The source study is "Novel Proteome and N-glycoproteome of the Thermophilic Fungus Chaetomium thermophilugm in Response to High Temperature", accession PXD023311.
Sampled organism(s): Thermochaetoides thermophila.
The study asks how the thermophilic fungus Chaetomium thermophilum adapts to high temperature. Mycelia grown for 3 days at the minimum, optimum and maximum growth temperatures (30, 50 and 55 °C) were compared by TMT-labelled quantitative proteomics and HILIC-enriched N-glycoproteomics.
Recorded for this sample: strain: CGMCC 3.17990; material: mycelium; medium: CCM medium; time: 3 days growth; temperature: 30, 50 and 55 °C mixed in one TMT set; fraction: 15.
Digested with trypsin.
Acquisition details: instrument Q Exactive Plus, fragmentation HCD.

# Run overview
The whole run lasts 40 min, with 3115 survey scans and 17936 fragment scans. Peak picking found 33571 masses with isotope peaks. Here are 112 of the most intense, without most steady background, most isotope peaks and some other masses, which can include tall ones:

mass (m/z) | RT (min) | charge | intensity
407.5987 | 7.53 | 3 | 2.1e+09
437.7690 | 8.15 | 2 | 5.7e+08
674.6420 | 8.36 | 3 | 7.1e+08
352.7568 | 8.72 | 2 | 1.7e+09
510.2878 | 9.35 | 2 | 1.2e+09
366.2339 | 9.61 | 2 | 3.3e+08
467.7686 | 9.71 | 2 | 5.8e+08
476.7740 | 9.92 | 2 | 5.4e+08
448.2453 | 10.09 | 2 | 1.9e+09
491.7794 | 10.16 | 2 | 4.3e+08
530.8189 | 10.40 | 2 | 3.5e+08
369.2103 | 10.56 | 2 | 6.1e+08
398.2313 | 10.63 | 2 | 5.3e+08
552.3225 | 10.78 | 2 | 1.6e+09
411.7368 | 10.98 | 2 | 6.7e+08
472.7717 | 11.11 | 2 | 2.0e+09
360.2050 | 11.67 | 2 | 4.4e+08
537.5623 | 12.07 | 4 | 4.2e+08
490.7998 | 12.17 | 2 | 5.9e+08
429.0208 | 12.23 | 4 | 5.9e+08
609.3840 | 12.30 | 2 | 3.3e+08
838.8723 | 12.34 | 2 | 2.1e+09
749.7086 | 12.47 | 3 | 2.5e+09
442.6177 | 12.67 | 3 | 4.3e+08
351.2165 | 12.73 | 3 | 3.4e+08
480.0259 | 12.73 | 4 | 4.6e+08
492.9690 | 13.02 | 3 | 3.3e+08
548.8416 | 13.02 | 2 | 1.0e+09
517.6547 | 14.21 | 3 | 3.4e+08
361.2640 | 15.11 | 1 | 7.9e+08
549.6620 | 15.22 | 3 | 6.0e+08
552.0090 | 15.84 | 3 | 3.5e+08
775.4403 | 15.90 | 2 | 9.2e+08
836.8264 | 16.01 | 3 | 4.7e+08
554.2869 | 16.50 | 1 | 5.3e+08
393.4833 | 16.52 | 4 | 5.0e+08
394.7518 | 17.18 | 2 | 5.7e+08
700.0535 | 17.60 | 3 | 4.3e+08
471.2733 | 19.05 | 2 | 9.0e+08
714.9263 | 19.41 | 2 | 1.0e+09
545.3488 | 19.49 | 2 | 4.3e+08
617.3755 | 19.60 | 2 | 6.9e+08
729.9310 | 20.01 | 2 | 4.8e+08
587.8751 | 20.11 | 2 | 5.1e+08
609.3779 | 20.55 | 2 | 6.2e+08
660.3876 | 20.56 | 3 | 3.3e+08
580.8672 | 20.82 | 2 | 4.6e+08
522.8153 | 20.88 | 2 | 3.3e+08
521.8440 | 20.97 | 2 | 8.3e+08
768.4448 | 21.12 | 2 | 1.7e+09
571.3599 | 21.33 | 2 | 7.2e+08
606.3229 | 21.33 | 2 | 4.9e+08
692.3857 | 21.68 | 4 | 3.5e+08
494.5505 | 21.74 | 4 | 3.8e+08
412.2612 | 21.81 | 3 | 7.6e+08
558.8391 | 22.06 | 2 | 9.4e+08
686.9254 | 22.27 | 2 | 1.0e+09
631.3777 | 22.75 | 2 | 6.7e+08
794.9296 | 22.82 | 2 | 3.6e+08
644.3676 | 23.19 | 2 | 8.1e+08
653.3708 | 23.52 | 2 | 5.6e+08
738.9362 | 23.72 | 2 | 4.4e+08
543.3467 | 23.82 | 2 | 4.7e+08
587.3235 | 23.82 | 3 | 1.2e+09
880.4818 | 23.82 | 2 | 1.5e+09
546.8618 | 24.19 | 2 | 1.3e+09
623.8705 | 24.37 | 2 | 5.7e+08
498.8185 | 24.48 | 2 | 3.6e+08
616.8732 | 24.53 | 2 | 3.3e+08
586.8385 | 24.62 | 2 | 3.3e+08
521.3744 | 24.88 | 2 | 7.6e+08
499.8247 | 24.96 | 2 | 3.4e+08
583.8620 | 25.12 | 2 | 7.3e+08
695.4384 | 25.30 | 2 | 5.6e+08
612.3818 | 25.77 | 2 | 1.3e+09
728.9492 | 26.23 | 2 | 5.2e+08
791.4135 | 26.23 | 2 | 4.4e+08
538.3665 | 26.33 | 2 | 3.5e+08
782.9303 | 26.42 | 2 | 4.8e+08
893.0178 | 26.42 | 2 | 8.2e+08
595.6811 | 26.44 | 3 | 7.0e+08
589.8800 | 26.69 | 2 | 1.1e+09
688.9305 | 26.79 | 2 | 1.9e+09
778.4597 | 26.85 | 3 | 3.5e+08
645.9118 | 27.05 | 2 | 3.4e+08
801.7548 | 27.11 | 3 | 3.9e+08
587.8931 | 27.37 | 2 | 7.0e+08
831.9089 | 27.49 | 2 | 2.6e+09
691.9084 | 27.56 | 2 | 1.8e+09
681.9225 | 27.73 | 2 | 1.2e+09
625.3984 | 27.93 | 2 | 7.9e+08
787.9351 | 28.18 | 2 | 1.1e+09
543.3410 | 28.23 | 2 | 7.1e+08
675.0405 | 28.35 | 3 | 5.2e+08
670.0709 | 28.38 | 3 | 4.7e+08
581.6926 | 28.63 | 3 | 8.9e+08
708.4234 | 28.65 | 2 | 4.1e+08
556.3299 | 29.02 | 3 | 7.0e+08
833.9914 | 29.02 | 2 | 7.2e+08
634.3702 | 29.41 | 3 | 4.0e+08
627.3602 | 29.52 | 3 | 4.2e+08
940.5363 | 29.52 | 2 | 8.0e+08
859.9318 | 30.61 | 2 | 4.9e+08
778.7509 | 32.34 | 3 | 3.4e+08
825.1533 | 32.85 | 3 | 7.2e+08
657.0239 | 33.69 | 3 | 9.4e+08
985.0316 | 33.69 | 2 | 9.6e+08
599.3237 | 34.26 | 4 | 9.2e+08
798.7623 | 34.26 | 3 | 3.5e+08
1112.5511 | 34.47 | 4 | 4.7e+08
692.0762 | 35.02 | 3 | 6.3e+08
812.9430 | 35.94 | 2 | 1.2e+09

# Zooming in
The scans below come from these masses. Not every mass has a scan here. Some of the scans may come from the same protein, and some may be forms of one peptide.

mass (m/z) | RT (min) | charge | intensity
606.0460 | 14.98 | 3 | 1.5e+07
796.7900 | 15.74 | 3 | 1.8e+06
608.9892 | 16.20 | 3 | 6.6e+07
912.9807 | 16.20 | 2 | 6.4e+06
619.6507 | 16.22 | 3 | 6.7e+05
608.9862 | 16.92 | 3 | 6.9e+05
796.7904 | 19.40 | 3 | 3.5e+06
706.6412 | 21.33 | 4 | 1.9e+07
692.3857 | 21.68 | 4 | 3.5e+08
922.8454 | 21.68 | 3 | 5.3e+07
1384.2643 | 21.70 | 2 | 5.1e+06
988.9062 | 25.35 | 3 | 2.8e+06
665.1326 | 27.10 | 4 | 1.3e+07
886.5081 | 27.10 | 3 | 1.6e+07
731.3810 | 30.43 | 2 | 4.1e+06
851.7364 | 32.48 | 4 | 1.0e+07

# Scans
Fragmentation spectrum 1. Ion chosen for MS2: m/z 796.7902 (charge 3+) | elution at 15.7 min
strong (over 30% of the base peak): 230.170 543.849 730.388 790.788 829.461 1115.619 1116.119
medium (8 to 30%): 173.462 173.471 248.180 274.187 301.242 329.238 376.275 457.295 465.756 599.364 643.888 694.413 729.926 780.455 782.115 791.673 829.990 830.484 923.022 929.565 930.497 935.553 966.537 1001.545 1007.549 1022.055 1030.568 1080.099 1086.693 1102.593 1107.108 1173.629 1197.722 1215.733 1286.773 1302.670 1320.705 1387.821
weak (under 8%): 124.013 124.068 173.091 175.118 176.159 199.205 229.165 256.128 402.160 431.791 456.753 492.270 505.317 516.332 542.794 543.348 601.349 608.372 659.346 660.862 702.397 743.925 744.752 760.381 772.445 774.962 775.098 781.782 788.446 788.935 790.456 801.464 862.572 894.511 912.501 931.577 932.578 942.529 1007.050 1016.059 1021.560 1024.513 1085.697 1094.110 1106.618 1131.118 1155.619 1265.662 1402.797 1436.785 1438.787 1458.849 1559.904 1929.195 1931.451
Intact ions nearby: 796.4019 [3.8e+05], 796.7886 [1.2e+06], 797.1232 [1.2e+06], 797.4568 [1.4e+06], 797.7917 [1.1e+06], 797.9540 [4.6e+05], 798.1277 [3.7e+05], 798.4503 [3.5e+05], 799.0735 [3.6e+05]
Assignments:
376.275 → y1 +K(tmt)
505.317 → y2 +E
862.572 → y3 +K(tmt)
431.791 → y3 2+
1086.693 → y5 +E(-h2o)I
543.849 → y5 2+
1215.733 → y6 +E
608.372 → y6 2+
1286.773 → y7 +A
643.888 → y7 2+
1387.821 → y8 +T
694.413 → y8 2+
1458.849 → y9 +A
729.926 → y9 2+
1559.904 → y10 +T
780.455 → y10 2+
829.990 → y11 2+ +V
894.511 → y12 2+ +E
923.022 → y13 2+ +G
966.537 → y14 2+ +S
1030.568 → y15 2+ +Q
329.238 → b1 +(tmt)-V
457.295 → b2 +Q
601.349 → b4 +SG
730.388 → b5 +E
829.461 → b6 +V
1001.545 → b8 +TA
1102.593 → b9 +T
1173.629 → b10 +A
1302.670 → b11 +E
942.529 → b14 2+ +E(-h2o)IK(tmt)
1007.050 → b15 2+ +E
1197.722 → y6-H2O
599.364 → y6-H2O 2+
1021.560 → y15-H2O 2+
1022.055 → y15-NH3 2+
912.501 → b7-H2O
1155.619 → b10-H2O
301.242 → a1
516.332 → a3
702.397 → a5
801.464 → a6
790.788 → precursor-H2O 3+
173.091 → internal TA
402.160 → internal QSGE
230.170 → whole tag
830.484 → y11 2+ isotope
1007.549 → b15 2+ isotope
ID: (tmt)-VQSGEVTATAEE(-h2o)IK(tmt)EK(tmt) [probable, 85%]; else anything else [outside chance, 15%]
Source protein: Iron-sulfur cluster biogenesis chaperone, mitochondrial (CTHT_0033740, G0S5V3, Chaetomium thermophilum)

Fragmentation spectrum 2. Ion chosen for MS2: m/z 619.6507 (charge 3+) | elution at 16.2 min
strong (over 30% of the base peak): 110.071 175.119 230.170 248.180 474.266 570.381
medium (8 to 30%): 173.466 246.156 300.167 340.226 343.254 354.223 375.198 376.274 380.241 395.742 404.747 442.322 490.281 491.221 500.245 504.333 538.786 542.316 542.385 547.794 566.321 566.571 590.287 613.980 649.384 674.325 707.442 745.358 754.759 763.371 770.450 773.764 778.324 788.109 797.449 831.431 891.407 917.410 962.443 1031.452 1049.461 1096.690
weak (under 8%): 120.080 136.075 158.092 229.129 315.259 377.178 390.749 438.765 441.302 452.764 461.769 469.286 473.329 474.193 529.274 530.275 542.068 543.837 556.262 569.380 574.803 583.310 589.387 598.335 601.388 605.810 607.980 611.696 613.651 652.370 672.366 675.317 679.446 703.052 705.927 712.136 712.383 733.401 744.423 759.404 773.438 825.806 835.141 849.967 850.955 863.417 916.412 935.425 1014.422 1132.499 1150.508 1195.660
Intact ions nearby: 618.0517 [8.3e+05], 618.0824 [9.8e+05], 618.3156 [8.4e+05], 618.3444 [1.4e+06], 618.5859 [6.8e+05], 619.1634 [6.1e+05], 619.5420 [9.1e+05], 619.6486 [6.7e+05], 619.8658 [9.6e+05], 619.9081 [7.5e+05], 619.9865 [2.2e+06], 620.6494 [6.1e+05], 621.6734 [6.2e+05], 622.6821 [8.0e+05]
Assignments:
175.119 → y1 +R
246.156 → y2 +A
375.198 → y3 +E
474.266 → y4 +V
763.371 → y6 +AW(diox)
935.425 → y8 +GD
1049.461 → y9 +N
1150.508 → y10 +T
343.254 → b1 +(tmt)-I
442.322 → b2 +V
570.381 → b3 +Q
707.442 → b4 +H
354.223 → b4 2+
404.747 → b5 2+ +T
461.769 → b6 2+ +N
490.281 → b7 2+ +G
547.794 → b8 2+ +D
583.310 → b9 2+ +A
158.092 → y1-NH3
229.129 → y2-NH3
674.325 → y5-H2O
745.358 → y6-H2O
917.410 → y8-H2O
1031.452 → y9-H2O
1132.499 → y10-H2O
395.742 → b5-H2O 2+
452.764 → b6-H2O 2+
538.786 → b8-H2O 2+
574.803 → b9-NH3 2+
315.259 → a1
542.385 → a3
679.446 → a4
613.651 → precursor-H2O 3+
613.980 → precursor-NH3 3+
110.071 → imm. H
230.170 → whole tag
ID: (tmt)-IVQHTNGDAW(diox)VEAR [probable, 90%]
Source protein: Iron-sulfur cluster biogenesis chaperone, mitochondrial (CTHT_0033740, G0S5V3, Chaetomium thermophilum)

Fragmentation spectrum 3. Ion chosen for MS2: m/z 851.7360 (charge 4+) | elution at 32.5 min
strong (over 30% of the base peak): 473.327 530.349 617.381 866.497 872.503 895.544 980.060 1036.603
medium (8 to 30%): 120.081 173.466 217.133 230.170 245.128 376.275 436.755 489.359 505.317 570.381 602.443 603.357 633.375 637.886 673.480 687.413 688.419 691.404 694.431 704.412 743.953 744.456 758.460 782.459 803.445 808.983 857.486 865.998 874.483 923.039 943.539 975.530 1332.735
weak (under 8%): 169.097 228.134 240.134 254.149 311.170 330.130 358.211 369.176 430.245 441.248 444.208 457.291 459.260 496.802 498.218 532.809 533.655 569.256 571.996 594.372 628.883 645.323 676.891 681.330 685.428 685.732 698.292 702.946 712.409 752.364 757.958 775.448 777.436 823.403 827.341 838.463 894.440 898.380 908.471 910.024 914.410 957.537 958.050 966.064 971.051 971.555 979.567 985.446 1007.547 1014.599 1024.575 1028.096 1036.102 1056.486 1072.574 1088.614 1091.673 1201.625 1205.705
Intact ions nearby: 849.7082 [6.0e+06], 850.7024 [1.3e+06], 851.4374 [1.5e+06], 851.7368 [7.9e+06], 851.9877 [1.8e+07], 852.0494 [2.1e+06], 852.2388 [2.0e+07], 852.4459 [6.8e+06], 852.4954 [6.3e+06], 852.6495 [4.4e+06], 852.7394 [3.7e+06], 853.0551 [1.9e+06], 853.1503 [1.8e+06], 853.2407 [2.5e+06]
Assignments:
376.275 → y1 +K(tmt)
473.327 → y2 +P
530.349 → y3 +G
617.381 → y4 +S
688.419 → y5 +A
803.445 → y6 +D
874.483 → y7 +A
975.530 → y8 +T
1088.614 → y9 +I
1332.735 → y11 +PF
594.372 → b7 2+
637.886 → b8 2+ +S
694.431 → b9 2+ +L
758.460 → b10 2+ +Q
808.983 → b11 2+ +T
866.497 → b12 2+ +D
923.039 → b13 2+ +I
980.060 → b14 2+ +N
1036.603 → b15 2+ +L
628.883 → b8-H2O 2+
685.428 → b9-H2O 2+
857.486 → b12-H2O 2+
971.051 → b14-H2O 2+
971.555 → b14-NH3 2+
1028.096 → b15-NH3 2+
217.133 → internal PF-CO
228.134 → internal IN
245.128 → internal PF
358.211 → internal LPF
444.208 → internal TDIN
459.260 → internal PFIT
645.323 → internal PFITAD
120.081 → imm. F
230.170 → whole tag
ID: (tmt)-AK(tmt)IELSSSLQTDINLPFITADASGPK(tmt) [secure, 99%]
Source protein: Iron-sulfur cluster biogenesis chaperone, mitochondrial (CTHT_0033740, G0S5V3, Chaetomium thermophilum)

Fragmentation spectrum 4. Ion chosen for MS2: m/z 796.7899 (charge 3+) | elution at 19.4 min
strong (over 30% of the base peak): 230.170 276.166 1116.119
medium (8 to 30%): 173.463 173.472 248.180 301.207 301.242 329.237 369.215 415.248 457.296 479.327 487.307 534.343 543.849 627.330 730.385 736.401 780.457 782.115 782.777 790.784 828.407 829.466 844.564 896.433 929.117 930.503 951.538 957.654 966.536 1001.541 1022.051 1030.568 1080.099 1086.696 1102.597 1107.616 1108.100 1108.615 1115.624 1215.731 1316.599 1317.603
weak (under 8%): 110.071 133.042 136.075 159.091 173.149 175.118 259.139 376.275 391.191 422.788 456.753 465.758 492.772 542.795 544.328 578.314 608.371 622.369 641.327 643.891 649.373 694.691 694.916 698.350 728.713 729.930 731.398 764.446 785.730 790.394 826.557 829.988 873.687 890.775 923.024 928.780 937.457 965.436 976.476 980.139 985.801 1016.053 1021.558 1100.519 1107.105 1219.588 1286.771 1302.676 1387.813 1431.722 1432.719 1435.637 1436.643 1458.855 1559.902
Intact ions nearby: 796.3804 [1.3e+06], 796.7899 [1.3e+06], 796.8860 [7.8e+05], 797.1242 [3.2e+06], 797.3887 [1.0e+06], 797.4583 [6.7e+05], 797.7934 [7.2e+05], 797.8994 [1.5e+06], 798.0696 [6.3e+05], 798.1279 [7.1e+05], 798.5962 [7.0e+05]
The same precursor as scan 1, but 4 min later. A modification may sit on another residue here, which would move the fragments between the two sites. Shared peaks include scan 1's y9, y9 2+, y10, y10 2+, y11 2+, y13 2+, y14 2+ and y15 2+.
Assignments:
376.275 → y1 +K(tmt)
487.307 → y2 +E(-h2o)
844.564 → y3 +K(tmt)
422.788 → y3 2+
957.654 → y4 +I
479.327 → y4 2+
1086.696 → y5 +E
543.849 → y5 2+
1215.731 → y6 +E
608.371 → y6 2+
1286.771 → y7 +A
643.891 → y7 2+
1387.813 → y8 +T
1458.855 → y9 +A
729.930 → y9 2+
1559.902 → y10 +T
780.457 → y10 2+
829.988 → y11 2+ +V
923.024 → y13 2+ +GE
966.536 → y14 2+ +S
1030.568 → y15 2+ +Q
329.237 → b1 +(tmt)-V
457.296 → b2 +Q
544.328 → b3 +S
730.385 → b5 +GE
829.466 → b6 +V
930.503 → b7 +T
1001.541 → b8 +A
1102.597 → b9 +T
1302.676 → b11 +AE
1431.722 → b12 +E
951.538 → b14 2+ +IK(tmt)
826.557 → y3-H2O
1021.558 → y15-H2O 2+
1022.051 → y15-NH3 2+
301.242 → a1
790.784 → precursor-H2O 3+
230.170 → whole tag
1432.719 → b12 isotope
ID: (tmt)-VQSGEVTATAEEIK(tmt)E(-h2o)K(tmt) [probable, 90%]
Source protein: Iron-sulfur cluster biogenesis chaperone, mitochondrial (CTHT_0033740, G0S5V3, Chaetomium thermophilum)

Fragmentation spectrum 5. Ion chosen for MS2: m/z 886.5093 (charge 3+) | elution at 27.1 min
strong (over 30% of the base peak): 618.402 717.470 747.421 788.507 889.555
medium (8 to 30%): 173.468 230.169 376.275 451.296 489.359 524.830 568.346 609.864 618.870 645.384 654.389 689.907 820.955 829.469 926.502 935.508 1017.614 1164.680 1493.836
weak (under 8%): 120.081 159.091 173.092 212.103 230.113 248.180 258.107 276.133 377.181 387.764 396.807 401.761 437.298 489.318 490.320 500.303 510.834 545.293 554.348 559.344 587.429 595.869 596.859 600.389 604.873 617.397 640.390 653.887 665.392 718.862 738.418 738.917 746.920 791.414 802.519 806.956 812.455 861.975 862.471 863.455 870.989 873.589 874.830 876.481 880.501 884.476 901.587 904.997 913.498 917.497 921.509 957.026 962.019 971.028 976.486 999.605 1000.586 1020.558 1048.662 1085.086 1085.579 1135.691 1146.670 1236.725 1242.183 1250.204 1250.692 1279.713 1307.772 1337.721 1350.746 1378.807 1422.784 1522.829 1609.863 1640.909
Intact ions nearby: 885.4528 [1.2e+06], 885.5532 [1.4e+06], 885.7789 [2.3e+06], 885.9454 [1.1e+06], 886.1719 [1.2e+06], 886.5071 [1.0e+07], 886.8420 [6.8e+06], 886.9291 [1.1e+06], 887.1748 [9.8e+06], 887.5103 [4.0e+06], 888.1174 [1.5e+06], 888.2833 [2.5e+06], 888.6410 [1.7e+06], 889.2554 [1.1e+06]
Assignments:
376.275 → y1 +K(tmt)
489.359 → y2 +I
618.402 → y3 +E
717.470 → y4 +V
788.507 → y5 +A
889.555 → y6 +T
1017.614 → y7 +Q
1164.680 → y8 +F
1279.713 → y9 +D
1350.746 → y10 +A
1522.829 → y12 +TA
1609.863 → y13 +S
587.429 → b1 +(tmt)-K(tmt)
802.519 → b3 +SQ
401.761 → b3 2+
901.587 → b4 +V
451.296 → b4 2+
1048.662 → b5 +F
524.830 → b5 2+
1135.691 → b6 +S
568.346 → b6 2+
1236.725 → b7 +T
618.870 → b7 2+
1307.772 → b8 +A
654.389 → b8 2+
1378.807 → b9 +A
689.907 → b9 2+
1493.836 → b10 +D
747.421 → b10 2+
1640.909 → b11 +F
820.955 → b11 2+
935.508 → b13 2+ +QT
971.028 → b14 2+ +A
1020.558 → b15 2+ +V
1085.086 → b16 2+ +E
600.389 → y3-H2O
999.605 → y7-H2O
1000.586 → y7-NH3
500.303 → y7-H2O 2+
1146.670 → y8-H2O
559.344 → b6-H2O 2+
609.864 → b7-H2O 2+
645.384 → b8-H2O 2+
738.418 → b10-H2O 2+
926.502 → b13-H2O 2+
962.019 → b14-H2O 2+
873.589 → a4
880.501 → precursor-H2O 3+
173.092 → internal TA
212.103 → internal QT-H2O
230.113 → internal QT
258.107 → internal AAD
276.133 → internal FQ
377.181 → internal FQT
120.081 → imm. F
230.169 → whole tag
738.917 → b10-H2O 2+ isotope
1085.579 → b16 2+ isotope
ID: (tmt)-K(tmt)SQVFSTAADFQTAVEIK(tmt) [secure, 99%]
Source protein: Iron-sulfur cluster biogenesis chaperone, mitochondrial (CTHT_0033740, G0S5V3, Chaetomium thermophilum)

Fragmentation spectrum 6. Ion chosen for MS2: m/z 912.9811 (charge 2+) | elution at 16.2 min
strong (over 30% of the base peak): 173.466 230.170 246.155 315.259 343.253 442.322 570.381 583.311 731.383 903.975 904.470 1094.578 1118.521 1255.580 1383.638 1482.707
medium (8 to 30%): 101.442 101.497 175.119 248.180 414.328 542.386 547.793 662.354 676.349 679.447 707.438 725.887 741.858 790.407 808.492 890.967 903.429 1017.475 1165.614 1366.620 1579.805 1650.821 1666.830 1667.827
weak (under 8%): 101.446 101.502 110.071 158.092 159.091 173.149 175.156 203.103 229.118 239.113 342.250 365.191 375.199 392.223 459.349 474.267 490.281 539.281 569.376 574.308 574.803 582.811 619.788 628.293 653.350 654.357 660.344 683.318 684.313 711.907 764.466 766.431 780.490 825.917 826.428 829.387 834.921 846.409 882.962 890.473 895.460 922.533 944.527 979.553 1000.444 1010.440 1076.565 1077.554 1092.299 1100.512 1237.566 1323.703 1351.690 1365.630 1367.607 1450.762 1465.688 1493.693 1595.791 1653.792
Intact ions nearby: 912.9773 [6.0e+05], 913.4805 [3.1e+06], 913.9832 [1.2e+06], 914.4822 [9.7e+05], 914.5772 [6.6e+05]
Compared with scan 2, this peptide measures about 31.98 Da lighter. Recurring here: scan 2's b4, b7 2+, b8 2+, b9 2+, y1, y2, y3 and y4. Moved by the same mass: that scan's y6 to 731.383, y8 to 903.429, y9 to 1017.475, y10 to 1118.521.
Assignments:
175.119 → y1 +R
246.155 → y2 +A
375.199 → y3 +E
474.267 → y4 +V
660.344 → y5 +W
731.383 → y6 +A
846.409 → y7 +D
903.429 → y8 +G
1017.475 → y9 +N
1118.521 → y10 +T
1255.580 → y11 +H
628.293 → y11 2+
1383.638 → y12 +Q
1482.707 → y13 +V
741.858 → y13 2+
343.253 → b1 +(tmt)-I
442.322 → b2 +V
570.381 → b3 +Q
707.438 → b4 +H
808.492 → b5 +T
922.533 → b6 +N
979.553 → b7 +G
490.281 → b7 2+
1094.578 → b8 +D
547.793 → b8 2+
1165.614 → b9 +A
583.311 → b9 2+
1351.690 → b10 +W
676.349 → b10 2+
1450.762 → b11 +V
725.887 → b11 2+
1579.805 → b12 +E
790.407 → b12 2+
825.917 → b13 2+ +A
158.092 → y1-NH3
829.387 → y7-NH3
1000.444 → y9-NH3
1100.512 → y10-H2O
1237.566 → y11-H2O
1365.630 → y12-H2O
1366.620 → y12-NH3
683.318 → y12-H2O 2+
1465.688 → y13-NH3
1076.565 → b8-H2O
1077.554 → b8-NH3
539.281 → b8-NH3 2+
574.308 → b9-H2O 2+
574.803 → b9-NH3 2+
315.259 → a1
414.328 → a2
542.386 → a3
679.447 → a4
780.490 → a5
1323.703 → a10
903.975 → precursor-H2O 2+
904.470 → precursor-NH3 2+
229.118 → internal VE
239.113 → internal HT
365.191 → internal VQH
110.071 → imm. H
159.091 → imm. W
230.170 → whole tag
ID: (tmt)-IVQHTNGDAWVEAR [secure, 99%]
Source protein: Iron-sulfur cluster biogenesis chaperone, mitochondrial (CTHT_0033740, G0S5V3, Chaetomium thermophilum)

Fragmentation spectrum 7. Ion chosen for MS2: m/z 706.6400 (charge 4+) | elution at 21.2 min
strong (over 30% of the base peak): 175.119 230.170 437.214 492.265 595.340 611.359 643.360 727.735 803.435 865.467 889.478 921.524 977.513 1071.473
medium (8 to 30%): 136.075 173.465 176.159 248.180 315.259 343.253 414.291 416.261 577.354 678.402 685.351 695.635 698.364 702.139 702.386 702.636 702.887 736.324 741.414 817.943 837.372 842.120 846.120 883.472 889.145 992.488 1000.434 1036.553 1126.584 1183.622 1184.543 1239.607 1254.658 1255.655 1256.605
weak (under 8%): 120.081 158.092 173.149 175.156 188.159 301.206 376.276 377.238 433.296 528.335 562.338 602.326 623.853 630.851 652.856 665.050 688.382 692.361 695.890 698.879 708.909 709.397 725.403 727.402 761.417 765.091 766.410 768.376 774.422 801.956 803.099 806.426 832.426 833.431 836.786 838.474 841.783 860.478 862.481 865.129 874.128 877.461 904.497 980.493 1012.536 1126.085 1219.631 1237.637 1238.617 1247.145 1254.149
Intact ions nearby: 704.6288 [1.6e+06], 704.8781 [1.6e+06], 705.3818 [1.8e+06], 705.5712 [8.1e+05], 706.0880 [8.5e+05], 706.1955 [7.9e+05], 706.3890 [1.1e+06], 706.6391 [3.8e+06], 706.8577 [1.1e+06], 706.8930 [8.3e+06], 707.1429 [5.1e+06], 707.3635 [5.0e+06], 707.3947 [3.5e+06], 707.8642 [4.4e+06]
Assignments: nothing assigned
ID: unknown

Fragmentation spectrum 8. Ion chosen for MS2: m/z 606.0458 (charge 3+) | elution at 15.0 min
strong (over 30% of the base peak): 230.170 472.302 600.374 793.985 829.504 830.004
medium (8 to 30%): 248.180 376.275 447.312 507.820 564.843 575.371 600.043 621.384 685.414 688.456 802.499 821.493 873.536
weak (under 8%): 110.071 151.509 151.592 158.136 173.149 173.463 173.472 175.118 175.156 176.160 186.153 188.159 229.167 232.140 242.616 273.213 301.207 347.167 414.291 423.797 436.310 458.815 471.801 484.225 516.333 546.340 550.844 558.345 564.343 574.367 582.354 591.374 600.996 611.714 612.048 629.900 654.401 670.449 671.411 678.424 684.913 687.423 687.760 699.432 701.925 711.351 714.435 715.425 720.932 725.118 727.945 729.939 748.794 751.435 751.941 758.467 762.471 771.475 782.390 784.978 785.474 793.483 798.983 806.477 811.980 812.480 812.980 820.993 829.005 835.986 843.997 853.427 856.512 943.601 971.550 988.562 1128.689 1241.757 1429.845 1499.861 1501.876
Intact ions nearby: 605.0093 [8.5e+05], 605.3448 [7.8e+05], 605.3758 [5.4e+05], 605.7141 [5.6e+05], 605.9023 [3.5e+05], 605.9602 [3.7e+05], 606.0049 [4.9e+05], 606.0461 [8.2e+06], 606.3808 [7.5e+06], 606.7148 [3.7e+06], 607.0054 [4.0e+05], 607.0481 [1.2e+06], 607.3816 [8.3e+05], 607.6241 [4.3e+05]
Assignments:
376.275 → y1 +K(tmt)
447.312 → y2 +A
575.371 → y3 +Q
688.456 → y4 +L
802.499 → y5 +N
873.536 → y6 +A
701.925 → y8 2+ +K(tmt)D(cam)
758.467 → y9 2+ +L
301.207 → b1 +(tmt)-A
414.291 → b2 +L
943.601 → b4 +K(tmt)D(cam)
472.302 → b4 2+
507.820 → b5 2+ +A
564.843 → b6 2+ +N
1241.757 → b7 +L
621.384 → b7 2+
685.414 → b8 2+ +Q
720.932 → b9 2+ +A
558.345 → y3-NH3
670.449 → y4-H2O
785.474 → y5-NH3
856.512 → y6-NH3
273.213 → a1
600.043 → precursor-H2O 3+
600.374 → precursor-NH3 3+
714.435 → internal LK(tmt)D(cam)A
230.170 → whole tag
ID: (tmt)-ALK(tmt)D(cam)ANLQAK(tmt) [probable, 90%]
Source protein: Iron-sulfur cluster biogenesis chaperone, mitochondrial (CTHT_0033740, G0S5V3, Chaetomium thermophilum)

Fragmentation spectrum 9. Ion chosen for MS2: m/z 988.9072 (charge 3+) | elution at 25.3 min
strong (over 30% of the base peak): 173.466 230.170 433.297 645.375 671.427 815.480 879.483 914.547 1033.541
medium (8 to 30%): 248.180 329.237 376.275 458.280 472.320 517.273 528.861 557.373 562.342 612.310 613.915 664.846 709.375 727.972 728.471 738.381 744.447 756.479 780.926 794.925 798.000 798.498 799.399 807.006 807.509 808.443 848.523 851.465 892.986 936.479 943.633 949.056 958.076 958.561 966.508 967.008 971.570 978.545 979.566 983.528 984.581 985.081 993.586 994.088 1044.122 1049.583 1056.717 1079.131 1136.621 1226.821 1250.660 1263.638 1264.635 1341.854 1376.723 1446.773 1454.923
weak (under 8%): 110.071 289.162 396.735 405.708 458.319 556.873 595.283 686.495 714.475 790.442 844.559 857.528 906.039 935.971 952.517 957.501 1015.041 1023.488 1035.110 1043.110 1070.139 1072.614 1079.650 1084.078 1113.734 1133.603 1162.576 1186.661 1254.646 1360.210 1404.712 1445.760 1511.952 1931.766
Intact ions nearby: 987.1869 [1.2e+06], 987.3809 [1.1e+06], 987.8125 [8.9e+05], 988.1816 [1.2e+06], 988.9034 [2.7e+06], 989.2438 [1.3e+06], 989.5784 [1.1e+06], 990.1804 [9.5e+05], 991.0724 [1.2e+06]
Assignments:
376.275 → y1 +K(tmt)
433.297 → y2 +G
562.342 → y3 +E
709.375 → y4 +M(ox)
808.443 → y5 +V
879.483 → y6 +A
978.545 → y7 +V
1049.583 → y8 +A
1136.621 → y9 +S
1250.660 → y10 +N
329.237 → b1 +(tmt)-V
686.495 → b2 +K(tmt)
844.559 → b4 +GT
943.633 → b5 +V
472.320 → b5 2+
1056.717 → b6 +I
528.861 → b6 2+
1113.734 → b7 +G
557.373 → b7 2+
1226.821 → b8 +I
613.915 → b8 2+
1341.854 → b9 +D
671.427 → b9 2+
1454.923 → b10 +L
727.972 → b10 2+
1511.952 → b11 +G
756.479 → b11 2+
807.006 → b12 2+ +T
857.528 → b13 2+ +T
914.547 → b14 2+ +N
993.586 → b16 2+ +SA
1043.110 → b17 2+ +V
645.375 → y4-CH4SO
744.447 → y5-CH4SO
815.480 → y6-CH4SO
1072.614 → y9-CH4SO
1186.661 → y10-CH4SO
798.000 → b12-H2O 2+
798.498 → b12-NH3 2+
848.523 → b13-H2O 2+
906.039 → b14-NH3 2+
949.056 → b15-H2O 2+
984.581 → b16-H2O 2+
985.081 → b16-NH3 2+
230.170 → whole tag
728.471 → b10 2+ isotope
807.509 → b12 2+ isotope
994.088 → b16 2+ isotope
ID: (tmt)-VK(tmt)GTVIGIDLGTTNSAVAVM(ox)EGK(tmt) picked at isotope +1 [secure, 99%]
Source protein: Iron-sulfur cluster biogenesis chaperone, mitochondrial (CTHT_0033740, G0S5V3, Chaetomium thermophilum)

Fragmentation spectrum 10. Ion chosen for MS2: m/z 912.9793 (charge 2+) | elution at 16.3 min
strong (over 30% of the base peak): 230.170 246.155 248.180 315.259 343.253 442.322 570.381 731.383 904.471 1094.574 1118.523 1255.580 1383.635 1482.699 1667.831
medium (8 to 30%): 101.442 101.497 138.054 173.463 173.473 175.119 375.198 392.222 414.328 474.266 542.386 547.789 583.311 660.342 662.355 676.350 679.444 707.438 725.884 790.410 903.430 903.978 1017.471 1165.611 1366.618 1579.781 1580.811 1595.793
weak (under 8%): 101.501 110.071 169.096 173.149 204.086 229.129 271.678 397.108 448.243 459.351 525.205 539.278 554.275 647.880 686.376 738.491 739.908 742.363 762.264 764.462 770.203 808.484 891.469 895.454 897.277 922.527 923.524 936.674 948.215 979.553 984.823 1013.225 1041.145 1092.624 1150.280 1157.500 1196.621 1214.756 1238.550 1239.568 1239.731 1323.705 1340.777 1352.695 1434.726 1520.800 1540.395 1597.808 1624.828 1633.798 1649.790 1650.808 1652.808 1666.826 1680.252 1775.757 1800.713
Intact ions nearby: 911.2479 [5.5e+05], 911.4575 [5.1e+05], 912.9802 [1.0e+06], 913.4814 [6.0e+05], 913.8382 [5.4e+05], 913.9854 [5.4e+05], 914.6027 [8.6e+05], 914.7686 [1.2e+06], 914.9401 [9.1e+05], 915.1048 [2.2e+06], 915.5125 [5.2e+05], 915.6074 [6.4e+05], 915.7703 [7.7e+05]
Same precursor as scan 6 and at about the same time. Shared peaks include scan 6's y5, y6, y8, y9, y10, y11, y12 and y13.
Assignments:
175.119 → y1 +R
246.155 → y2 +A
375.198 → y3 +E
474.266 → y4 +V
660.342 → y5 +W
731.383 → y6 +A
903.430 → y8 +GD
1017.471 → y9 +N
1118.523 → y10 +T
1255.580 → y11 +H
1383.635 → y12 +Q
1482.699 → y13 +V
343.253 → b1 +(tmt)-I
442.322 → b2 +V
570.381 → b3 +Q
707.438 → b4 +H
808.484 → b5 +T
922.527 → b6 +N
979.553 → b7 +G
1094.574 → b8 +D
547.789 → b8 2+
1165.611 → b9 +A
583.311 → b9 2+
676.350 → b10 2+ +W
725.884 → b11 2+ +V
790.410 → b12 2+ +E
229.129 → y2-NH3
1238.550 → y11-NH3
1366.618 → y12-NH3
539.278 → b8-NH3 2+
1633.798 → b13-NH3
315.259 → a1
414.328 → a2
542.386 → a3
679.444 → a4
903.978 → precursor-H2O 2+
904.471 → precursor-NH3 2+
110.071 → imm. H
230.170 → whole tag
ID: (tmt)-IVQHTNGDAWVEAR [secure, 99%]
Source protein: Iron-sulfur cluster biogenesis chaperone, mitochondrial (CTHT_0033740, G0S5V3, Chaetomium thermophilum)

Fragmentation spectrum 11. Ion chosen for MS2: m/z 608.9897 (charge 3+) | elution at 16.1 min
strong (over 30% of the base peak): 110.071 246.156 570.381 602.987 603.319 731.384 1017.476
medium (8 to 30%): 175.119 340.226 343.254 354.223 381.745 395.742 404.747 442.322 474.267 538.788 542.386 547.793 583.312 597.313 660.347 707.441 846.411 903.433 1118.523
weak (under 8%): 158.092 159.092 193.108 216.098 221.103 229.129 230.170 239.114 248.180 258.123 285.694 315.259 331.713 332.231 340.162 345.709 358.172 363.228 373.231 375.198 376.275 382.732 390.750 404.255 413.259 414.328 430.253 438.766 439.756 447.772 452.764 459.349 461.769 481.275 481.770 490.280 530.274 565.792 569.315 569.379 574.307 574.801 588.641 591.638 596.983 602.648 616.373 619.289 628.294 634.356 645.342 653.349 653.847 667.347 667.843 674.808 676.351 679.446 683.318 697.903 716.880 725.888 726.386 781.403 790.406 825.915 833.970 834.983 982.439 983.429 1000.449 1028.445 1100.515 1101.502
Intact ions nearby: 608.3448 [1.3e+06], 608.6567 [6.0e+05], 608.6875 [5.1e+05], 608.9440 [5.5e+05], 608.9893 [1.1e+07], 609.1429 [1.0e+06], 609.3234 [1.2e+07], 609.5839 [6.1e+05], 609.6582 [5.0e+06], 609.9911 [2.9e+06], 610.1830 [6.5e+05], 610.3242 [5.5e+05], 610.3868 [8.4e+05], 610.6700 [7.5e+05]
The same neutral mass as scan 6, in a different charge state and at about the same time. The peaks in common include that scan's y4, y5, y6, y7, y8, y9, y10 and y11 2+.
Assignments:
175.119 → y1 +R
246.156 → y2 +A
375.198 → y3 +E
474.267 → y4 +V
660.347 → y5 +W
731.384 → y6 +A
846.411 → y7 +D
903.433 → y8 +G
1017.476 → y9 +N
1118.523 → y10 +T
628.294 → y11 2+ +H
343.254 → b1 +(tmt)-I
442.322 → b2 +V
570.381 → b3 +Q
707.441 → b4 +H
354.223 → b4 2+
404.747 → b5 2+ +T
461.769 → b6 2+ +N
490.280 → b7 2+ +G
547.793 → b8 2+ +D
583.312 → b9 2+ +A
676.351 → b10 2+ +W
725.888 → b11 2+ +V
790.406 → b12 2+ +E
158.092 → y1-NH3
229.129 → y2-NH3
358.172 → y3-NH3
1000.449 → y9-NH3
1100.515 → y10-H2O
1101.502 → y10-NH3
619.289 → y11-H2O 2+
683.318 → y12-H2O 2+
345.709 → b4-NH3 2+
395.742 → b5-H2O 2+
452.764 → b6-H2O 2+
481.275 → b7-H2O 2+
481.770 → b7-NH3 2+
538.788 → b8-H2O 2+
574.307 → b9-H2O 2+
574.801 → b9-NH3 2+
667.347 → b10-H2O 2+
667.843 → b10-NH3 2+
716.880 → b11-H2O 2+
781.403 → b12-H2O 2+
315.259 → a1
414.328 → a2
542.386 → a3
679.446 → a4
602.987 → precursor-H2O 3+
603.319 → precursor-NH3 3+
216.098 → internal TN
221.103 → internal HT-H2O
239.114 → internal HT
258.123 → internal AW
110.071 → imm. H
159.092 → imm. W
230.170 → whole tag
726.386 → b11 2+ isotope
ID: (tmt)-IVQHTNGDAWVEAR [secure, 99%]
Source protein: Iron-sulfur cluster biogenesis chaperone, mitochondrial (CTHT_0033740, G0S5V3, Chaetomium thermophilum)

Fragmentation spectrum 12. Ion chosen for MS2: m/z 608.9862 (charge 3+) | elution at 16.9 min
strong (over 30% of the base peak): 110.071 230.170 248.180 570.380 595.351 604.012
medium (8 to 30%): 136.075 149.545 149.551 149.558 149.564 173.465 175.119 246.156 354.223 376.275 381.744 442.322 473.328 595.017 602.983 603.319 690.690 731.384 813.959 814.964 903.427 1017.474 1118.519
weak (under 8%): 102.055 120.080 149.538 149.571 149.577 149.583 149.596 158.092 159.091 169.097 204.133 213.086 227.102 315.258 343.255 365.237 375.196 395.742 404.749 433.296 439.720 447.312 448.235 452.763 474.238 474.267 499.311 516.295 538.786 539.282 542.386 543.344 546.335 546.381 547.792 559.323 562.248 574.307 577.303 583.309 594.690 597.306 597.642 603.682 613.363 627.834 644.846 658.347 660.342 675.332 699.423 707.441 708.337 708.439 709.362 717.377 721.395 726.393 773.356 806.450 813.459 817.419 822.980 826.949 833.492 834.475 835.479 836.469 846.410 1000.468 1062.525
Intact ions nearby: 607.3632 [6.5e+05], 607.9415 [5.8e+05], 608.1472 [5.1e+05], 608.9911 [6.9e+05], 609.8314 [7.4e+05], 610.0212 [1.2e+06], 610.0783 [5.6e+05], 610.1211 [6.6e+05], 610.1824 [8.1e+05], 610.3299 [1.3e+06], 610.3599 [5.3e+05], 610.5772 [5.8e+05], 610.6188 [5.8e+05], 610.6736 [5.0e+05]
The same neutral mass as scan 10, at another charge. Shared peaks include scan 10's y2, y3, y4, y5, y6, y8, y9 and y10.
Assignments:
175.119 → y1 +R
246.156 → y2 +A
375.196 → y3 +E
474.267 → y4 +V
660.342 → y5 +W
731.384 → y6 +A
846.410 → y7 +D
903.427 → y8 +G
1017.474 → y9 +N
1118.519 → y10 +T
343.255 → b1 +(tmt)-I
442.322 → b2 +V
570.380 → b3 +Q
707.441 → b4 +H
354.223 → b4 2+
404.749 → b5 2+ +T
547.792 → b8 2+ +NGD
583.309 → b9 2+ +A
158.092 → y1-NH3
395.742 → b5-H2O 2+
452.763 → b6-H2O 2+
538.786 → b8-H2O 2+
539.282 → b8-NH3 2+
574.307 → b9-H2O 2+
717.377 → b11-NH3 2+
817.419 → b13-NH3 2+
315.258 → a1
542.386 → a3
602.983 → precursor-H2O 3+
603.319 → precursor-NH3 3+
102.055 → imm. E
110.071 → imm. H
159.091 → imm. W
230.170 → whole tag
ID: (tmt)-IVQHTNGDAWVEAR [secure, 99%]
Source protein: Iron-sulfur cluster biogenesis chaperone, mitochondrial (CTHT_0033740, G0S5V3, Chaetomium thermophilum)

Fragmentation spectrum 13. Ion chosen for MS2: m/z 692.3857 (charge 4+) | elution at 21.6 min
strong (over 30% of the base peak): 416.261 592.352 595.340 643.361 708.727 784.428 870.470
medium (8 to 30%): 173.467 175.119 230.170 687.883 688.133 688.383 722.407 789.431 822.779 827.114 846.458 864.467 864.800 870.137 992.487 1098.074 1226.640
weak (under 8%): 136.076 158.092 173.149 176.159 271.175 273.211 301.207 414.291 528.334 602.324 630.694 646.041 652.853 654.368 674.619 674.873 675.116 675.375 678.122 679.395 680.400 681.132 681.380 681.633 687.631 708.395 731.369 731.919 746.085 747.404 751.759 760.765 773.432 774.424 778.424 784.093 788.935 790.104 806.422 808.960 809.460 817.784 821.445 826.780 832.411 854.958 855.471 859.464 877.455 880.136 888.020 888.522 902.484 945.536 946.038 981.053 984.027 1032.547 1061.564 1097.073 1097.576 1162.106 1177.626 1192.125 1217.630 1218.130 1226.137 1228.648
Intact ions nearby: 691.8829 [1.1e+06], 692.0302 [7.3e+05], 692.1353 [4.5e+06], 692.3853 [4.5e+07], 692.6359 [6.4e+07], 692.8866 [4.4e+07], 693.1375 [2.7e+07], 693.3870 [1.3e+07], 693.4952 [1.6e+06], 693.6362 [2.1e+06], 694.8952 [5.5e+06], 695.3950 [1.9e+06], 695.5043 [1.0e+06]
Assignments:
175.119 → y1 +R
416.261 → y3 +QI
602.324 → y5 +AD
731.369 → y6 +E
832.411 → y7 +T
595.340 → y8 2+ +K(tmt)
652.853 → y9 2+ +D
888.020 → y11 2+ +K(tmt)L
592.352 → y11 3+
945.536 → y12 2+ +D
630.694 → y12 3+
981.053 → y13 2+ +A
654.368 → y13 3+
708.727 → y14 3+ +Y
822.779 → y17 3+ +LND
301.207 → b1 +(tmt)-A
414.291 → b2 +L
528.334 → b3 +N
643.361 → b4 +D
806.422 → b5 +Y
877.455 → b6 +A
992.487 → b7 +D
675.375 → b8 2+ +K(tmt)
731.919 → b9 2+ +L
789.431 → b10 2+ +D
679.395 → b12 3+ +K(tmt)T
722.407 → b13 3+ +E
746.085 → b14 3+ +A
784.428 → b15 3+ +D
827.114 → b16 3+ +Q
864.800 → b17 3+ +I
158.092 → y1-NH3
271.175 → y2-NH3
273.211 → a1
778.424 → a5
687.883 → precursor-H2O 4+
688.133 → precursor-NH3 4+
136.076 → imm. Y
230.170 → whole tag
688.383 → precursor-NH3 4+ isotope
888.522 → y11 2+ isotope
946.038 → y12 2+ isotope
ID: (tmt)-ALNDYADK(tmt)LDK(tmt)TEADQIR [secure, 99%]
Source protein: Iron-sulfur cluster biogenesis chaperone, mitochondrial (CTHT_0033740, G0S5V3, Chaetomium thermophilum)

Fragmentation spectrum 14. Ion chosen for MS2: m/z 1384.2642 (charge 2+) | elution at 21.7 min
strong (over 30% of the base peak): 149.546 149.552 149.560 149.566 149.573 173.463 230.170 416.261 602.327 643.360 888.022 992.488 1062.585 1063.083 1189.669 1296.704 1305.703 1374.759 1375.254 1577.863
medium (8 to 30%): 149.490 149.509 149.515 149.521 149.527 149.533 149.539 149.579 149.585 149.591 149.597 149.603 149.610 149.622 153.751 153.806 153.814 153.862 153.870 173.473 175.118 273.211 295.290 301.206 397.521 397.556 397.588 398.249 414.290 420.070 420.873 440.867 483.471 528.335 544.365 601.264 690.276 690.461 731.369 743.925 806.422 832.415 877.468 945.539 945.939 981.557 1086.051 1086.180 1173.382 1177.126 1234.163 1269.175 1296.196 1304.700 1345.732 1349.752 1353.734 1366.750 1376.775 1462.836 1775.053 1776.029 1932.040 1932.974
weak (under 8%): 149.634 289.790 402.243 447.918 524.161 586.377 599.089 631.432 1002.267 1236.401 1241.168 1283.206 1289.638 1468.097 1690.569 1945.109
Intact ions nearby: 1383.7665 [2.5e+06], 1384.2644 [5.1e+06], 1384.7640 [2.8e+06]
Assignments:
175.118 → y1 +R
416.261 → y3 +QI
602.327 → y5 +AD
731.369 → y6 +E
832.415 → y7 +T
1189.669 → y8 +K(tmt)
1304.700 → y9 +D
1775.053 → y11 +K(tmt)L
888.022 → y11 2+
945.539 → y12 2+ +D
1062.585 → y14 2+ +YA
1177.126 → y16 2+ +ND
301.206 → b1 +(tmt)-A
414.290 → b2 +L
528.335 → b3 +N
643.360 → b4 +D
806.422 → b5 +Y
877.468 → b6 +A
992.488 → b7 +D
1349.752 → b8 +K(tmt)
1462.836 → b9 +L
1577.863 → b10 +D
1296.704 → b17 2+
398.249 → y3-H2O
273.211 → a1
1374.759 → precursor-H2O 2+
1375.254 → precursor-NH3 2+
586.377 → internal DK(tmt)L
230.170 → whole tag
1063.083 → y14 2+ isotope
1305.703 → y9 isotope
ID: (tmt)-ALNDYADK(tmt)LDK(tmt)TEADQIR picked at isotope +1 [secure, 99%]
Source protein: Iron-sulfur cluster biogenesis chaperone, mitochondrial (CTHT_0033740, G0S5V3, Chaetomium thermophilum)

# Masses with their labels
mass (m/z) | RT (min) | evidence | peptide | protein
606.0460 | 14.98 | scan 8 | (tmt)-ALK(tmt)D(cam)ANLQAK(tmt) | Iron-sulfur cluster biogenesis chaperone, mitochondrial (G0S5V3)
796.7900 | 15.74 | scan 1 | (tmt)-VQSGEVTATAEE(-h2o)IK(tmt)EK(tmt) | Iron-sulfur cluster biogenesis chaperone, mitochondrial (G0S5V3)
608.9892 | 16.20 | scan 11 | (tmt)-IVQHTNGDAWVEAR | Iron-sulfur cluster biogenesis chaperone, mitochondrial (G0S5V3)
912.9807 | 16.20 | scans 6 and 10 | (tmt)-IVQHTNGDAWVEAR | Iron-sulfur cluster biogenesis chaperone, mitochondrial (G0S5V3)
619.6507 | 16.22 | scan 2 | (tmt)-IVQHTNGDAW(diox)VEAR | Iron-sulfur cluster biogenesis chaperone, mitochondrial (G0S5V3)
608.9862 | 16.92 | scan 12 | (tmt)-IVQHTNGDAWVEAR | Iron-sulfur cluster biogenesis chaperone, mitochondrial (G0S5V3)
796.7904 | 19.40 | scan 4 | (tmt)-VQSGEVTATAEEIK(tmt)E(-h2o)K(tmt) | Iron-sulfur cluster biogenesis chaperone, mitochondrial (G0S5V3)
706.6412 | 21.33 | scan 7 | unknown | -
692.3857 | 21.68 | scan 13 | (tmt)-ALNDYADK(tmt)LDK(tmt)TEADQIR | Iron-sulfur cluster biogenesis chaperone, mitochondrial (G0S5V3)
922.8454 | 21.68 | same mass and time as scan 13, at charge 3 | (tmt)-ALNDYADK(tmt)LDK(tmt)TEADQIR | Iron-sulfur cluster biogenesis chaperone, mitochondrial (G0S5V3)
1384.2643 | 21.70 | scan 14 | (tmt)-ALNDYADK(tmt)LDK(tmt)TEADQIR picked at isotope +1 | Iron-sulfur cluster biogenesis chaperone, mitochondrial (G0S5V3)
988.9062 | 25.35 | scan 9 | (tmt)-VK(tmt)GTVIGIDLGTTNSAVAVM(ox)EGK(tmt) picked at isotope +1 | Iron-sulfur cluster biogenesis chaperone, mitochondrial (G0S5V3)
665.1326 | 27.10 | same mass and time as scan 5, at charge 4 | (tmt)-K(tmt)SQVFSTAADFQTAVEIK(tmt) | Iron-sulfur cluster biogenesis chaperone, mitochondrial (G0S5V3)
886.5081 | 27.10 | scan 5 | (tmt)-K(tmt)SQVFSTAADFQTAVEIK(tmt) | Iron-sulfur cluster biogenesis chaperone, mitochondrial (G0S5V3)
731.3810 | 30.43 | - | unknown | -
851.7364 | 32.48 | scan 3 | (tmt)-AK(tmt)IELSSSLQTDINLPFITADASGPK(tmt) | Iron-sulfur cluster biogenesis chaperone, mitochondrial (G0S5V3)

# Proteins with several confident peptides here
- Scans 1, 2, 3, 4, 5, 6, 8, 9, 10, 11, 12, 13 and 14: 7 peptides of Iron-sulfur cluster biogenesis chaperone, mitochondrial (CTHT_0033740, G0S5V3, Chaetomium thermophilum). These scans cover residues 39-61, 132-145, 303-328, 357-366, 456-473, 583-600 and 613-628 of its 663 residues.